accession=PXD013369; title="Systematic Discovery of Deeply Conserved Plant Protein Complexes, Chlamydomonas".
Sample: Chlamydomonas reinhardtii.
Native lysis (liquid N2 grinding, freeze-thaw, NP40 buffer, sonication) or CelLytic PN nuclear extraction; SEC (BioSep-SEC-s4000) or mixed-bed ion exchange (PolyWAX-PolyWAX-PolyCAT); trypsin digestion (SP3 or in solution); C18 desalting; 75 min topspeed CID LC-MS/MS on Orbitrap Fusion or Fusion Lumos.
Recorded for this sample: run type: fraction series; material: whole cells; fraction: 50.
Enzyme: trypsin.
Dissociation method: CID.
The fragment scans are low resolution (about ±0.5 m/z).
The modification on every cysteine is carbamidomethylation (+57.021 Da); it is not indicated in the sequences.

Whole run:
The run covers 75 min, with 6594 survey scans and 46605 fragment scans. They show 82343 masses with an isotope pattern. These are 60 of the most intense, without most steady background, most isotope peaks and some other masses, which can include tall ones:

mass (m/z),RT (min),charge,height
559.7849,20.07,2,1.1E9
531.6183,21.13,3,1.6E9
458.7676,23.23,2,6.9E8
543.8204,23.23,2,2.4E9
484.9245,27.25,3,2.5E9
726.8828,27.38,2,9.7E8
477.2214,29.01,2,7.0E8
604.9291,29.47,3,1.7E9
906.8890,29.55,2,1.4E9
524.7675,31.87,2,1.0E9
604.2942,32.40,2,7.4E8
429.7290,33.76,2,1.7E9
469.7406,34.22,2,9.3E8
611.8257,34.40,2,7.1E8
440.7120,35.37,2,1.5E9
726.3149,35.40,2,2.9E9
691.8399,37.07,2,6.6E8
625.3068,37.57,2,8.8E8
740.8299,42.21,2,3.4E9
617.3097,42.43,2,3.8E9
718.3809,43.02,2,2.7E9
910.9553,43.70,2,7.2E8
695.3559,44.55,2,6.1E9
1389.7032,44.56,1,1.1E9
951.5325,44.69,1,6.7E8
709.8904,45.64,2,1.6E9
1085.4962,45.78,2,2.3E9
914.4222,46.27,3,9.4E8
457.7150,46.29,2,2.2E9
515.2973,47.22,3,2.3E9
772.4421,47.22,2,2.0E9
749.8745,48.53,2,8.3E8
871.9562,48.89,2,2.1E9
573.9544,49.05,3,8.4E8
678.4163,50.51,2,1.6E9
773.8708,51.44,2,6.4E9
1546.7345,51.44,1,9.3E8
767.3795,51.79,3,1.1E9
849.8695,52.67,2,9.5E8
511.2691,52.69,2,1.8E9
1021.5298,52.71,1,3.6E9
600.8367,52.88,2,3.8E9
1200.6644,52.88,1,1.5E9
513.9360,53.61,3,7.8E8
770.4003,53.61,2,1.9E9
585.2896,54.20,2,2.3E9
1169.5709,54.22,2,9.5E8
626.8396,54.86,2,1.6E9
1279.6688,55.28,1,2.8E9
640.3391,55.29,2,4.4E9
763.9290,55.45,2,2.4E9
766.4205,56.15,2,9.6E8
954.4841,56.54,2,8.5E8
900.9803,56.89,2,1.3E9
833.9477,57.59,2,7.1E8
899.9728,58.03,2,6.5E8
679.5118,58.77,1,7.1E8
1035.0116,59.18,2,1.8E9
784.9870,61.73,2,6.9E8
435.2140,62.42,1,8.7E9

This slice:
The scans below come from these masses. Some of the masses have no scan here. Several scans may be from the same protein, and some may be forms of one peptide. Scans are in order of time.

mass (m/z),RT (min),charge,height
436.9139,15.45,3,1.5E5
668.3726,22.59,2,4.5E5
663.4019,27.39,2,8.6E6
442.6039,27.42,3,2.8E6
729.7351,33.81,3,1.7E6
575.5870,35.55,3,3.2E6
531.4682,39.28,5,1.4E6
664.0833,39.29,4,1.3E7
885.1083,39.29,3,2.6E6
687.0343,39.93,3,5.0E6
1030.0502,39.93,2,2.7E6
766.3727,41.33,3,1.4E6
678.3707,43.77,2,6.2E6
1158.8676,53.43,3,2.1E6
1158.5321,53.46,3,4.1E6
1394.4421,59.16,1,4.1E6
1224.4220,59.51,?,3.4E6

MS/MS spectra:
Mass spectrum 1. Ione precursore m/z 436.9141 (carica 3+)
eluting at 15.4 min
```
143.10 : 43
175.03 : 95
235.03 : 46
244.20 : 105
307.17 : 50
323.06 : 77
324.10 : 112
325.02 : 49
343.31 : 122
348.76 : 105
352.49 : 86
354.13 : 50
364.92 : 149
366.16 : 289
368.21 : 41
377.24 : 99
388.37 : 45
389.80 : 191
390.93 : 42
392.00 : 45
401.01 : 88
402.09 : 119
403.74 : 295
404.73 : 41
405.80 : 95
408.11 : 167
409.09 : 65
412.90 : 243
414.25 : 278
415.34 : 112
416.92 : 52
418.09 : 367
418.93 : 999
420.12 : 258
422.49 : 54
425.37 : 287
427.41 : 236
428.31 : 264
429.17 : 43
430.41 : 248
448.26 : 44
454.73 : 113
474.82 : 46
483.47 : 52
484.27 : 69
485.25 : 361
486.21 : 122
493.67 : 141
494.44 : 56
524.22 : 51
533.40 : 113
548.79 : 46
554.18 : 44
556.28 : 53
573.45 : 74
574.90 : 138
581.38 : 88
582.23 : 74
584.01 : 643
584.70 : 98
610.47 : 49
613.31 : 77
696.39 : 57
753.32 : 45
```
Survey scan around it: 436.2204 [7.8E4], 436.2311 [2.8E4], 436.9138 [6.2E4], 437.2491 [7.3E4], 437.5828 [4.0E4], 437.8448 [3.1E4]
Marked peaks: 143.10 -> b2 | 244.20 -> y2 | 307.17 -> y7++ | 324.10 -> b4-H2O | 343.31 -> y3 | 348.76 -> b8++ | 364.92 -> y8++ | 366.16 -> y12+++ | 377.24 -> b9++ | 389.80 -> y13+++ | 403.74 -> b10-H2O++ | 412.90 -> b10++ | 414.25 -> y4 | 448.26 -> b11++ | 485.25 -> y5 | 486.21 -> y5 isotope | 533.40 -> b13++ | 556.28 -> y6 | 581.38 -> b7 | 584.01 -> y13++ | 613.31 -> y7 | 696.39 -> b8 | 753.32 -> b9
Call: AAAKPAADGAAAVPK
Estimated confidence: firm, 99%
Protein: tRNA-binding domain-containing protein (CHLRE_03g145967v5, A0A2K3DVD7)

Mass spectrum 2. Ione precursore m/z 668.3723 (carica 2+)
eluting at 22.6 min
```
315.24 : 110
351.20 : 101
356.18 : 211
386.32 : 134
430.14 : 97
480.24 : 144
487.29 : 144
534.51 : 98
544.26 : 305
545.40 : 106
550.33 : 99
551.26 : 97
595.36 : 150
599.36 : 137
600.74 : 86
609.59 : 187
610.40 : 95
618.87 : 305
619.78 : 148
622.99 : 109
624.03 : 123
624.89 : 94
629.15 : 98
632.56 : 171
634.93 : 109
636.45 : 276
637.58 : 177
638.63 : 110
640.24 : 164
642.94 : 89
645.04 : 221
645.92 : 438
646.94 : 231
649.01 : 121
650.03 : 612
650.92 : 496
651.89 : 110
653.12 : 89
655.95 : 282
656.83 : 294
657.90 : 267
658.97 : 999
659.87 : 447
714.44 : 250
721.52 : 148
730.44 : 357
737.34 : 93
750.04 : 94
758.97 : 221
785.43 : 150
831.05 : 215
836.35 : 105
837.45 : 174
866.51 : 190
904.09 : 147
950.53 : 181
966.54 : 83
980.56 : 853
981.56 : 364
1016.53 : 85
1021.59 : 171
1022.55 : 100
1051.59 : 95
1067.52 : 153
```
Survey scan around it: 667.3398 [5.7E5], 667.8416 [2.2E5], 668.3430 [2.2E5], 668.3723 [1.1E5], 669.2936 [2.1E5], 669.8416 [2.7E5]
Marked peaks: 315.24 -> y3 | 356.18 -> b5 | 386.32 -> y4 | 595.36 -> b8 | 599.36 -> y7 | 658.97 -> precursor-H2O++ | 737.34 -> b10 | 866.51 -> y11-NH3 | 950.53 -> b13 | 980.56 -> y12 | 981.56 -> y12 isotope | 1021.59 -> b14 | 1022.55 -> b14 isotope | 1051.59 -> y13
Call: AAAAAPAAAAAAAAPAK
Estimated confidence: tentative, 55%
Protein: tRNA-binding domain-containing protein (CHLRE_03g145967v5, A0A2K3DVD7), if the peptide is right

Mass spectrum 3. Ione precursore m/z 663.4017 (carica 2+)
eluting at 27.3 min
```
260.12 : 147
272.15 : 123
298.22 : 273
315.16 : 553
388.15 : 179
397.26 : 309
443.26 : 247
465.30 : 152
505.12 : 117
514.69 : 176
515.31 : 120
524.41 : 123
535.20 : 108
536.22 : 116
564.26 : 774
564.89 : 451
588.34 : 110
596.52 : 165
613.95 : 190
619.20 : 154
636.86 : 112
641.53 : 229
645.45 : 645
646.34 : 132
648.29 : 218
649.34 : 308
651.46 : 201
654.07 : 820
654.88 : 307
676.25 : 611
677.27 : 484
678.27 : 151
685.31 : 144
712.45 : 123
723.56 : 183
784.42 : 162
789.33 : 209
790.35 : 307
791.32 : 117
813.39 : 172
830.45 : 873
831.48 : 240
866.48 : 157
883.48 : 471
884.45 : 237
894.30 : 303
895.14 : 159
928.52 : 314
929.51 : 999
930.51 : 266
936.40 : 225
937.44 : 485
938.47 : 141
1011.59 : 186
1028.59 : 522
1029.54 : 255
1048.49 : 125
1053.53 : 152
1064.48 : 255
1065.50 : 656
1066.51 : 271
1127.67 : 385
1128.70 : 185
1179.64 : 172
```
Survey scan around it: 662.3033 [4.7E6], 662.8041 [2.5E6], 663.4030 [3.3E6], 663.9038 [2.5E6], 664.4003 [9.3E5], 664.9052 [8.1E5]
Marked peaks: 298.22 -> b3 | 315.16 -> y3 | 397.26 -> b4 | 443.26 -> y4 | 465.30 -> y8++ | 564.26 -> y10++ | 613.95 -> y11++ | 654.07 -> precursor-H2O++ | 813.39 -> y7-NH3 | 830.45 -> y7 | 831.48 -> y7 isotope | 866.48 -> b8-NH3 | 883.48 -> b8 | 884.45 -> b8 isotope | 929.51 -> y8 | 930.51 -> y8 isotope | 1011.59 -> b9 | 1028.59 -> y9 | 1029.54 -> y9 isotope | 1127.67 -> y10 | 1128.70 -> y10 isotope | 1179.64 -> b11
Call: VVVVVCNLKPAK
Estimated confidence: firm, 99%
Protein: tRNA-binding domain-containing protein (CHLRE_03g145967v5, A0A2K3DVD7)

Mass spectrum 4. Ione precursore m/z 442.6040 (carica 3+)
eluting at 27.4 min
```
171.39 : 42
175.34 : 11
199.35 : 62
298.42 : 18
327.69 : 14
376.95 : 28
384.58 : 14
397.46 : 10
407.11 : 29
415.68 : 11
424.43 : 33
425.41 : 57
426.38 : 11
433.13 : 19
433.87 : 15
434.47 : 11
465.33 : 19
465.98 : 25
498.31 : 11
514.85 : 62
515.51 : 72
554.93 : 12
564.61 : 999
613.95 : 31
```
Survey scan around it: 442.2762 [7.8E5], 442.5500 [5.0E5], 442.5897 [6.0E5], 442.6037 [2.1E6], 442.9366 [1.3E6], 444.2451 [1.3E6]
Marked peaks: 171.39 -> a2 | 199.35 -> b2 | 425.41 -> y4-H2O | 426.38 -> y4-H2O isotope | 514.85 -> y9++ | 564.61 -> y10++ | 613.95 -> y11++
Call: VVVVVCNLKPAK
Estimated confidence: firm, 99%
Protein: tRNA-binding domain-containing protein (CHLRE_03g145967v5, A0A2K3DVD7)

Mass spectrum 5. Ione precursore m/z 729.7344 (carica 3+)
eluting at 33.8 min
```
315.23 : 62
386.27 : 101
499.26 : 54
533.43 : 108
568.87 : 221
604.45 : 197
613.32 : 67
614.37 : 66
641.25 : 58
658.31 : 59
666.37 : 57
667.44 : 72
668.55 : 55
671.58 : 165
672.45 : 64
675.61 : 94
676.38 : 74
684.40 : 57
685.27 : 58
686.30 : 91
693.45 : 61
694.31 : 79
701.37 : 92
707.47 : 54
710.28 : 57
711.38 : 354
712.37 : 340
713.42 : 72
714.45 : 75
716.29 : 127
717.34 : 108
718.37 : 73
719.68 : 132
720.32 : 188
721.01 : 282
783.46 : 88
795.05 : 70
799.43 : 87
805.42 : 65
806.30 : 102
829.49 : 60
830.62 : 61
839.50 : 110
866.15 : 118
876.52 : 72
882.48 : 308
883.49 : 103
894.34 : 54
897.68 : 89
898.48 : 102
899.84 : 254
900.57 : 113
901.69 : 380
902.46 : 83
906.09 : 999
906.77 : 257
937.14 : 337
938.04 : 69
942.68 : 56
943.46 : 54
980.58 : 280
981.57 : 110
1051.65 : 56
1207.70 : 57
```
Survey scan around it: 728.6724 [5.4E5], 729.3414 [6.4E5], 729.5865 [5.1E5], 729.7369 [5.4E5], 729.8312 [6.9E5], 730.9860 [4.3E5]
Marked peaks: 315.23 -> y3 | 386.27 -> y4 | 533.43 -> b13++ | 568.87 -> b14++ | 604.45 -> b15++ | 613.32 -> b7 | 666.37 -> b8-H2O | 667.44 -> b8-NH3 | 684.40 -> b8 | 795.05 -> b20++ | 830.62 -> b21++ | 866.15 -> b22++ | 901.69 -> b23++ | 937.14 -> b24++ | 980.58 -> y12 | 981.57 -> y12 isotope | 1051.65 -> y13 | 1207.70 -> b15
Call: KEAAAAAAPAAAAAAPAAAAAAAAPAK
Estimated confidence: firm, 99%
Protein: tRNA-binding domain-containing protein (CHLRE_03g145967v5, A0A2K3DVD7)

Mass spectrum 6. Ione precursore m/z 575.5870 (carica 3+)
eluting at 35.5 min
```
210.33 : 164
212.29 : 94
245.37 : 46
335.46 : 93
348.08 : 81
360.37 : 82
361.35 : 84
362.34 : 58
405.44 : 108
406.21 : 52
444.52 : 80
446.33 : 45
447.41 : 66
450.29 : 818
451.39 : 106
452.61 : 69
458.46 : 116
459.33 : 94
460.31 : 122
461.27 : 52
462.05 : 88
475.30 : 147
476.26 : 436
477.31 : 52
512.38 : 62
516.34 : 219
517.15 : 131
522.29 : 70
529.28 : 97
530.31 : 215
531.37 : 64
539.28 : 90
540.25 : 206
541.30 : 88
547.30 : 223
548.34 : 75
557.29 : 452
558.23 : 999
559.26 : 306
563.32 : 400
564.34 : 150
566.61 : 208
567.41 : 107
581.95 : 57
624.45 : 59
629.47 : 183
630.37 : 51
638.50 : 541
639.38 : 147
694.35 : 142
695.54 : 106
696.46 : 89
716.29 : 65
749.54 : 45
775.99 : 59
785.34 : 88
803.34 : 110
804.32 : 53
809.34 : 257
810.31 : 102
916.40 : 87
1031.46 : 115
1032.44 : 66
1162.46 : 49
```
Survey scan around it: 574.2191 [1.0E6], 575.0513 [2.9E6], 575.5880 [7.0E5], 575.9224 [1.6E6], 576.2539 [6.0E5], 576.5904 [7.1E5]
Marked peaks: 405.44 -> y6++ | 450.29 -> y3 | 451.39 -> y3 isotope | 462.05 -> y7++ | 516.34 -> b4 or b9++ | 563.32 -> y4 | 564.34 -> y4 isotope | 581.95 -> b10++ | 629.47 -> b11-H2O++ | 638.50 -> b11++ | 694.35 -> y5 | 716.29 -> b6 | 775.99 -> b13++ | 785.34 -> b7-H2O | 803.34 -> b7 | 804.32 -> b7 isotope | 809.34 -> y6 | 810.31 -> y6 isotope | 916.40 -> b8 | 1031.46 -> b9 | 1032.44 -> b9 isotope | 1162.46 -> b10
Call: KEEEEASIDMLDCR
Estimated confidence: firm, 99%
Protein: tRNA-binding domain-containing protein (CHLRE_03g145967v5, A0A2K3DVD7)

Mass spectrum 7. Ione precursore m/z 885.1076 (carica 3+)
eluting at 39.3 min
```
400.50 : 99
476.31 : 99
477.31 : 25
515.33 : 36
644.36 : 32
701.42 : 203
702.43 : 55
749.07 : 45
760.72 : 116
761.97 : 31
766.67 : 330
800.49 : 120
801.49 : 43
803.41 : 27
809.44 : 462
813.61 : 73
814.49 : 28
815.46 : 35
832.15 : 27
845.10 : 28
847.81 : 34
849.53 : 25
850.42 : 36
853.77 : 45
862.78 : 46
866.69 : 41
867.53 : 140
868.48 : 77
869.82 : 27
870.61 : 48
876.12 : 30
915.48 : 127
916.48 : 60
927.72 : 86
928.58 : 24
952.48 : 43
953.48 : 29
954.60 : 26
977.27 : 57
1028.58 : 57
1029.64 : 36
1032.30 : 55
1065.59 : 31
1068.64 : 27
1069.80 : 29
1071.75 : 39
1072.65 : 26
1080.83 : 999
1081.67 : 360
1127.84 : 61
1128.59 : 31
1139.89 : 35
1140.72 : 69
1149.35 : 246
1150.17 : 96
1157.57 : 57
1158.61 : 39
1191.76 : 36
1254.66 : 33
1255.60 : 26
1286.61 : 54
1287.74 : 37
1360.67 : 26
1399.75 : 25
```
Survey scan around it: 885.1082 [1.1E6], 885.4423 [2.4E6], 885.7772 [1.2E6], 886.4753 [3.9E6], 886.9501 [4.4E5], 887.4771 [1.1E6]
Marked peaks: 400.50 -> y3 or y7++ | 476.31 -> b4-H2O | 515.33 -> y4 | 644.36 -> y5 | 701.42 -> y6 | 702.43 -> y6 isotope | 749.07 -> b13++ | 760.72 -> y20-H2O+++ or y20-NH3+++ | 766.67 -> y20+++ | 800.49 -> y7 | 801.49 -> y7 isotope | 809.44 -> y21+++ | 813.61 -> b14++ | 915.48 -> y8 | 916.48 -> y8 isotope | 927.72 -> b16++ | 1028.58 -> y9 | 1029.64 -> y9 isotope | 1080.83 -> y19++ | 1149.35 -> y20++ | 1157.57 -> y10 | 1158.61 -> y10 isotope | 1191.76 -> b21++ | 1254.66 -> b11 | 1255.60 -> b11 isotope | 1286.61 -> y11 | 1287.74 -> y11 isotope | 1399.75 -> y12
Call: IDKHPNADSLYLEEIDVGEDKPR
Estimated confidence: firm, 99%
Protein: tRNA-binding domain-containing protein (CHLRE_03g145967v5, A0A2K3DVD7)

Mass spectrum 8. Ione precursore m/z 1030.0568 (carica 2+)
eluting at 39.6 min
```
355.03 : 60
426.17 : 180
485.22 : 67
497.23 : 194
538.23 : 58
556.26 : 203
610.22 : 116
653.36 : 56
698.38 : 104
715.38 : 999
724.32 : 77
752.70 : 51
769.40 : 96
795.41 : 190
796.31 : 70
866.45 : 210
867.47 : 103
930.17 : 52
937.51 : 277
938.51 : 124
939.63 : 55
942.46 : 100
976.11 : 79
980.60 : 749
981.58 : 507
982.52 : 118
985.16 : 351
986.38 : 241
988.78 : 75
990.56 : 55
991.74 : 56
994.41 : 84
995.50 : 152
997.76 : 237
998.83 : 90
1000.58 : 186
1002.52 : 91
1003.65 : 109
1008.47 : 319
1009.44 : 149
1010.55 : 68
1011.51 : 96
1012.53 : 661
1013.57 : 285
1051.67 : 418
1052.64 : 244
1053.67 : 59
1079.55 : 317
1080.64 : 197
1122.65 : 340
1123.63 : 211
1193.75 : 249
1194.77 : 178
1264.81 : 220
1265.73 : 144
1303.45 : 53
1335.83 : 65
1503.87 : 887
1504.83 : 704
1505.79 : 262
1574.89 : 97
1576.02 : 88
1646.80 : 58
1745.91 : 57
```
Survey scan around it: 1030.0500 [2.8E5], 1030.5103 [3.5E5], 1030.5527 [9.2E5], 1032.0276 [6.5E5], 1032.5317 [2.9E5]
Relative to scan 5, the neutral mass is about 128.08 Da lighter. The peaks in common include that scan's y12 and y13. Shifted by that mass: that scan's b7 to 485.22 (b6 here), b8 to 556.26 (b7 here), b15 to 1079.55 (b14 here).
Marked peaks: 485.22 -> b6 | 538.23 -> b7-H2O | 556.26 -> b7 | 724.32 -> b9 | 752.70 -> y19++ | 795.41 -> b10 | 796.31 -> b10 isotope | 866.45 -> b11 | 867.47 -> b11 isotope | 930.17 -> y24++ | 937.51 -> b12 | 938.51 -> b12 isotope | 980.60 -> y12 | 981.58 -> y12 isotope | 990.56 -> b13-H2O | 1008.47 -> b13 | 1009.44 -> b13 isotope | 1051.67 -> y13 | 1052.64 -> y13 isotope | 1079.55 -> b14 | 1080.64 -> b14 isotope | 1122.65 -> y14 | 1123.63 -> y14 isotope | 1193.75 -> y15 | 1194.77 -> y15 isotope | 1264.81 -> y16 | 1265.73 -> y16 isotope | 1335.83 -> y17 | 1503.87 -> y19 | 1504.83 -> y19 isotope | 1574.89 -> y20 | 1576.02 -> y20 isotope
Call: EAAAAAAPAAAAAAPAAAAAAAAPAK
Estimated confidence: good, 90%
Protein: tRNA-binding domain-containing protein (CHLRE_03g145967v5, A0A2K3DVD7)

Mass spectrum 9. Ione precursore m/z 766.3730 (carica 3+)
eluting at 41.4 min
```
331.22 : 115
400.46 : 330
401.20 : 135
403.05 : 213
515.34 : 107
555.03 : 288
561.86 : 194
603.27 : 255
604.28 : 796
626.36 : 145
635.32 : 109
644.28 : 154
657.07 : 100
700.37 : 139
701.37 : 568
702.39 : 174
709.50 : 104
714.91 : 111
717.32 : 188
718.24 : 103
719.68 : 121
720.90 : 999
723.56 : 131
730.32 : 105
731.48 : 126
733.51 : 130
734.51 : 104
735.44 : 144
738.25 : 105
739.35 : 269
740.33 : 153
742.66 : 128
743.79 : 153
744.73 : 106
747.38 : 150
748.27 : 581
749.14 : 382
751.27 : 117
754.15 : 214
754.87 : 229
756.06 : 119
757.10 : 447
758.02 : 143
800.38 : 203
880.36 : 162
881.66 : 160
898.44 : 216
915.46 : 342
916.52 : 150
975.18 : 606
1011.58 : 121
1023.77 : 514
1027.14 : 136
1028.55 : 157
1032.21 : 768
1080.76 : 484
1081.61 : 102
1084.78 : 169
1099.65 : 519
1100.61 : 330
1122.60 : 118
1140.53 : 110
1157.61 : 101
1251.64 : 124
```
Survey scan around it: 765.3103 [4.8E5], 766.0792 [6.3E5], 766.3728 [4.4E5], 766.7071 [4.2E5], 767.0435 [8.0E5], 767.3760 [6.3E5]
Compared with scan 7, this peptide measures about 356.20 Da lighter. The peaks in common include that scan's y4, y6, y7, y8, y9, y10 and y19++. Shifted by that mass: that scan's b11 to 898.44 (b8 here).
Marked peaks: 400.46 -> y3 | 515.34 -> y4 | 561.86 -> b10-H2O++ | 604.28 -> b6-H2O | 626.36 -> y5-H2O or b11-H2O++ | 644.28 -> y5 or y11++ | 700.37 -> y12++ | 701.37 -> y6 | 702.39 -> y6 isotope | 717.32 -> b7-H2O | 718.24 -> b7-H2O isotope | 720.90 -> y19+++ | 735.44 -> b7 | 800.38 -> y7 | 880.36 -> b8-H2O | 898.44 -> b8 | 915.46 -> y8 | 916.52 -> y8 isotope | 975.18 -> y17++ | 1011.58 -> b9 | 1028.55 -> y9 | 1032.21 -> y18++ | 1080.76 -> y19++ | 1140.53 -> b10 | 1157.61 -> y10
Call: HPNADSLYLEEIDVGEDKPR
Estimated confidence: firm, 99%
Protein: tRNA-binding domain-containing protein (CHLRE_03g145967v5, A0A2K3DVD7)

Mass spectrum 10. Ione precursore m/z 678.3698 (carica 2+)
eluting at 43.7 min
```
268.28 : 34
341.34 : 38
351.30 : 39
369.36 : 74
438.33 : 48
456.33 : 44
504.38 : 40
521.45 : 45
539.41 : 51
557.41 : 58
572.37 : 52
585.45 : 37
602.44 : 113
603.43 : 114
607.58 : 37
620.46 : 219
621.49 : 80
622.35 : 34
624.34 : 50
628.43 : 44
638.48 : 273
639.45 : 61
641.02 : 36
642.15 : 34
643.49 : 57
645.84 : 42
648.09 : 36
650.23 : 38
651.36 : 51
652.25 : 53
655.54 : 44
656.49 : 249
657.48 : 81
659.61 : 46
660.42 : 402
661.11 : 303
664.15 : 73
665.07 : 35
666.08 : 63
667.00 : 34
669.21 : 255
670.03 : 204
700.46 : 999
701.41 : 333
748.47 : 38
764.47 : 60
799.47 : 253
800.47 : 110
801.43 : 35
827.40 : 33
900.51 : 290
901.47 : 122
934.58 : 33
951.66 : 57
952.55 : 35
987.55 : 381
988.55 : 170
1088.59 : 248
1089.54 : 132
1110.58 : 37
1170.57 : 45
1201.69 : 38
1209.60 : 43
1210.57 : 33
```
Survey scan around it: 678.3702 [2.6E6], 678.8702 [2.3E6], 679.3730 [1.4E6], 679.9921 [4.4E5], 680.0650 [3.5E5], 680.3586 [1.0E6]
Marked peaks: 268.28 -> b3 | 341.34 -> a4 | 351.30 -> b4-H2O | 369.36 -> b4 | 438.33 -> b5-H2O | 456.33 -> b5 | 539.41 -> b6-H2O | 557.41 -> b6 | 585.45 -> y5-H2O | 603.43 -> y5 | 628.43 -> a7 | 638.48 -> b7-H2O | 639.45 -> b7-H2O isotope | 656.49 -> b7 | 657.48 -> b7 isotope | 669.21 -> precursor-H2O++ | 700.46 -> y6 | 701.41 -> y6 isotope | 799.47 -> y7 | 800.47 -> y7 isotope | 900.51 -> y8 | 901.47 -> y8 isotope | 987.55 -> y9 | 988.55 -> y9 isotope | 1088.59 -> y10 | 1089.54 -> y10 isotope | 1110.58 -> b11 | 1201.69 -> y11 | 1209.60 -> b12 | 1210.57 -> b12 isotope
Call: GPLTSTVPNGWVK
Estimated confidence: firm, 99%
Protein: tRNA-binding domain-containing protein (CHLRE_03g145967v5, A0A2K3DVD7)

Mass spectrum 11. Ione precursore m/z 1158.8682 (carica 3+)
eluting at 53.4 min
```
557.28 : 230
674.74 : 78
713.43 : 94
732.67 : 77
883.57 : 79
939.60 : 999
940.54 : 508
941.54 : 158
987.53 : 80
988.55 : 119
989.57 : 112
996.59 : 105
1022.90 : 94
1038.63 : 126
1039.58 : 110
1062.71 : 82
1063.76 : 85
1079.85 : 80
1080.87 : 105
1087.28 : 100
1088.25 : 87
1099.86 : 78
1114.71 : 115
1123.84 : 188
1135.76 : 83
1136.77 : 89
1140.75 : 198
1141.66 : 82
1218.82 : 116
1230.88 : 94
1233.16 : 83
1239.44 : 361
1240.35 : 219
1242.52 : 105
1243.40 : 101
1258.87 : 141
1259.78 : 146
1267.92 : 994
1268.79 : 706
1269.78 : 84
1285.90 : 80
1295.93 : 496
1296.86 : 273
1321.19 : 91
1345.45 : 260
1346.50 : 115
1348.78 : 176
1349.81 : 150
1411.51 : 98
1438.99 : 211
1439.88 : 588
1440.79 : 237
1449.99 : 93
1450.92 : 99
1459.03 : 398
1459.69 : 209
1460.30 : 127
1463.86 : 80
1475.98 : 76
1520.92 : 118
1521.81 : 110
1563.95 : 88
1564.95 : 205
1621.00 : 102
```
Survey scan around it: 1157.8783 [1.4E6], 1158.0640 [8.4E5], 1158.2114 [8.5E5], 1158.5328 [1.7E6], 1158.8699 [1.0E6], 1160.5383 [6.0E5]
Marked peaks: 557.28 -> y5 | 674.74 -> y13++ | 713.43 -> y7 | 732.67 -> y14++ | 883.57 -> b8 | 939.60 -> y9 | 940.54 -> y9 isotope | 996.59 -> b9 | 1022.90 -> y20++ | 1038.63 -> y10 | 1079.85 -> y21++ | 1123.84 -> y22++ | 1239.44 -> y24++ | 1267.92 -> b24++ | 1295.93 -> y25++ | 1345.45 -> y26++ | 1348.78 -> y13 | 1349.81 -> y13 isotope | 1459.03 -> b28++ | 1463.86 -> y14 | 1520.92 -> y29++
Call: DVMSYGMVLCASDDAHGTVDPVNVPEGVPVGER as its M+2 isotope
Estimated confidence: fair, 75%
Alternative assignments: DVMSYGMVLCASDDAHGTVDPVN[Deamidated]VPEGVPVGER as its M+1 isotope (speculative, 10%)
Protein: tRNA-binding domain-containing protein (CHLRE_03g145967v5, A0A2K3DVD7)

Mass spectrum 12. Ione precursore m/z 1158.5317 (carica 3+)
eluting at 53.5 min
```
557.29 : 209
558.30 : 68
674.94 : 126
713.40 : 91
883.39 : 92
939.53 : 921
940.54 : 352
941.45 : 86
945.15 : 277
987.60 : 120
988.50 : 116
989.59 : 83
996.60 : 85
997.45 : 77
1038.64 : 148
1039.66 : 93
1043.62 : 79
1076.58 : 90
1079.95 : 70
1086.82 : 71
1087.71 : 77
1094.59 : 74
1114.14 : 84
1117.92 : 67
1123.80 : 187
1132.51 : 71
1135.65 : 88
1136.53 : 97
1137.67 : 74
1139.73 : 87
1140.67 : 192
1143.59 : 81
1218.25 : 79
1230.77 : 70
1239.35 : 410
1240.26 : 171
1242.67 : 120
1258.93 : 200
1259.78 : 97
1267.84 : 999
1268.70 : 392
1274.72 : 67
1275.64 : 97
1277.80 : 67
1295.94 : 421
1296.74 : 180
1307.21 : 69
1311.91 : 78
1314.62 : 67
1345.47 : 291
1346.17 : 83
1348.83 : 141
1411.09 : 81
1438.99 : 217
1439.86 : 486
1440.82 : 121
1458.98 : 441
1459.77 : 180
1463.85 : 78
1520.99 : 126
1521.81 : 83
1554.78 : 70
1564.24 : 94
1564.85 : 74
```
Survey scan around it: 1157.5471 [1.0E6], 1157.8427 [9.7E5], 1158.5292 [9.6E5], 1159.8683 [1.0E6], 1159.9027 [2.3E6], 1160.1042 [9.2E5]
Marked peaks: 557.29 -> y5 | 558.30 -> y5 isotope | 674.94 -> y13++ | 713.40 -> y7 | 883.39 -> b8 | 939.53 -> y9 | 940.54 -> y9 isotope | 996.60 -> b9 | 1038.64 -> y10 | 1039.66 -> y10 isotope | 1079.95 -> y21++ | 1123.80 -> y22++ | 1135.65 -> y11-NH3 | 1218.25 -> b23++ | 1239.35 -> y24++ | 1267.84 -> b24++ | 1295.94 -> y25++ | 1307.21 -> b25-H2O++ | 1314.62 -> b12 | 1345.47 -> y26++ | 1348.83 -> y13 | 1411.09 -> y27++ | 1458.98 -> b28++ | 1463.85 -> y14 | 1520.99 -> y29++ | 1564.24 -> y30++
Call: DVMSYGMVLCASDDAHGTVDPVNVPEGVPVGER as its M+1 isotope
Estimated confidence: good, 90%
Protein: tRNA-binding domain-containing protein (CHLRE_03g145967v5, A0A2K3DVD7)

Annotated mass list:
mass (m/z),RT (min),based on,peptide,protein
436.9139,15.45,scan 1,AAAKPAADGAAAVPK,tRNA-binding domain-containing protein (A0A2K3DVD7)
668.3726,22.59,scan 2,AAAAAPAAAAAAAAPAK (uncertain),"tRNA-binding domain-containing protein (A0A2K3DVD7), if the peptide is right"
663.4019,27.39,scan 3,VVVVVCNLKPAK,tRNA-binding domain-containing protein (A0A2K3DVD7)
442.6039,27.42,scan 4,VVVVVCNLKPAK,tRNA-binding domain-containing protein (A0A2K3DVD7)
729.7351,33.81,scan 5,KEAAAAAAPAAAAAAPAAAAAAAAPAK,tRNA-binding domain-containing protein (A0A2K3DVD7)
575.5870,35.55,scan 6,KEEEEASIDMLDCR,tRNA-binding domain-containing protein (A0A2K3DVD7)
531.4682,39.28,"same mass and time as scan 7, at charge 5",IDKHPNADSLYLEEIDVGEDKPR,tRNA-binding domain-containing protein (A0A2K3DVD7)
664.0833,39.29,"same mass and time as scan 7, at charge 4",IDKHPNADSLYLEEIDVGEDKPR,tRNA-binding domain-containing protein (A0A2K3DVD7)
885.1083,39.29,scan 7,IDKHPNADSLYLEEIDVGEDKPR,tRNA-binding domain-containing protein (A0A2K3DVD7)
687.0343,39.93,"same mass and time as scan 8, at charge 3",EAAAAAAPAAAAAAPAAAAAAAAPAK,tRNA-binding domain-containing protein (A0A2K3DVD7)
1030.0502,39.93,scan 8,EAAAAAAPAAAAAAPAAAAAAAAPAK,tRNA-binding domain-containing protein (A0A2K3DVD7)
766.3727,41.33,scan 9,HPNADSLYLEEIDVGEDKPR,tRNA-binding domain-containing protein (A0A2K3DVD7)
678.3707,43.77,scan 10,GPLTSTVPNGWVK,tRNA-binding domain-containing protein (A0A2K3DVD7)
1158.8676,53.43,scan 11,DVMSYGMVLCASDDAHGTVDPVNVPEGVPVGER as its M+2 isotope (uncertain),tRNA-binding domain-containing protein (A0A2K3DVD7)
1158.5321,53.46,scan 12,DVMSYGMVLCASDDAHGTVDPVNVPEGVPVGER as its M+1 isotope,tRNA-binding domain-containing protein (A0A2K3DVD7)
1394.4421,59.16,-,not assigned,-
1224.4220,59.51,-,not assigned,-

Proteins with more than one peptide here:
- Scans 1, 3, 4, 5, 6, 7, 8, 9, 10, 11 and 12: 9 peptides of tRNA-binding domain-containing protein (CHLRE_03g145967v5, A0A2K3DVD7). These scans cover residues 201-215, 220-246, 276-289, 296-318, 337-348, 351-383 and 431-443 of its 443 residues. Scan 2 may belong here too.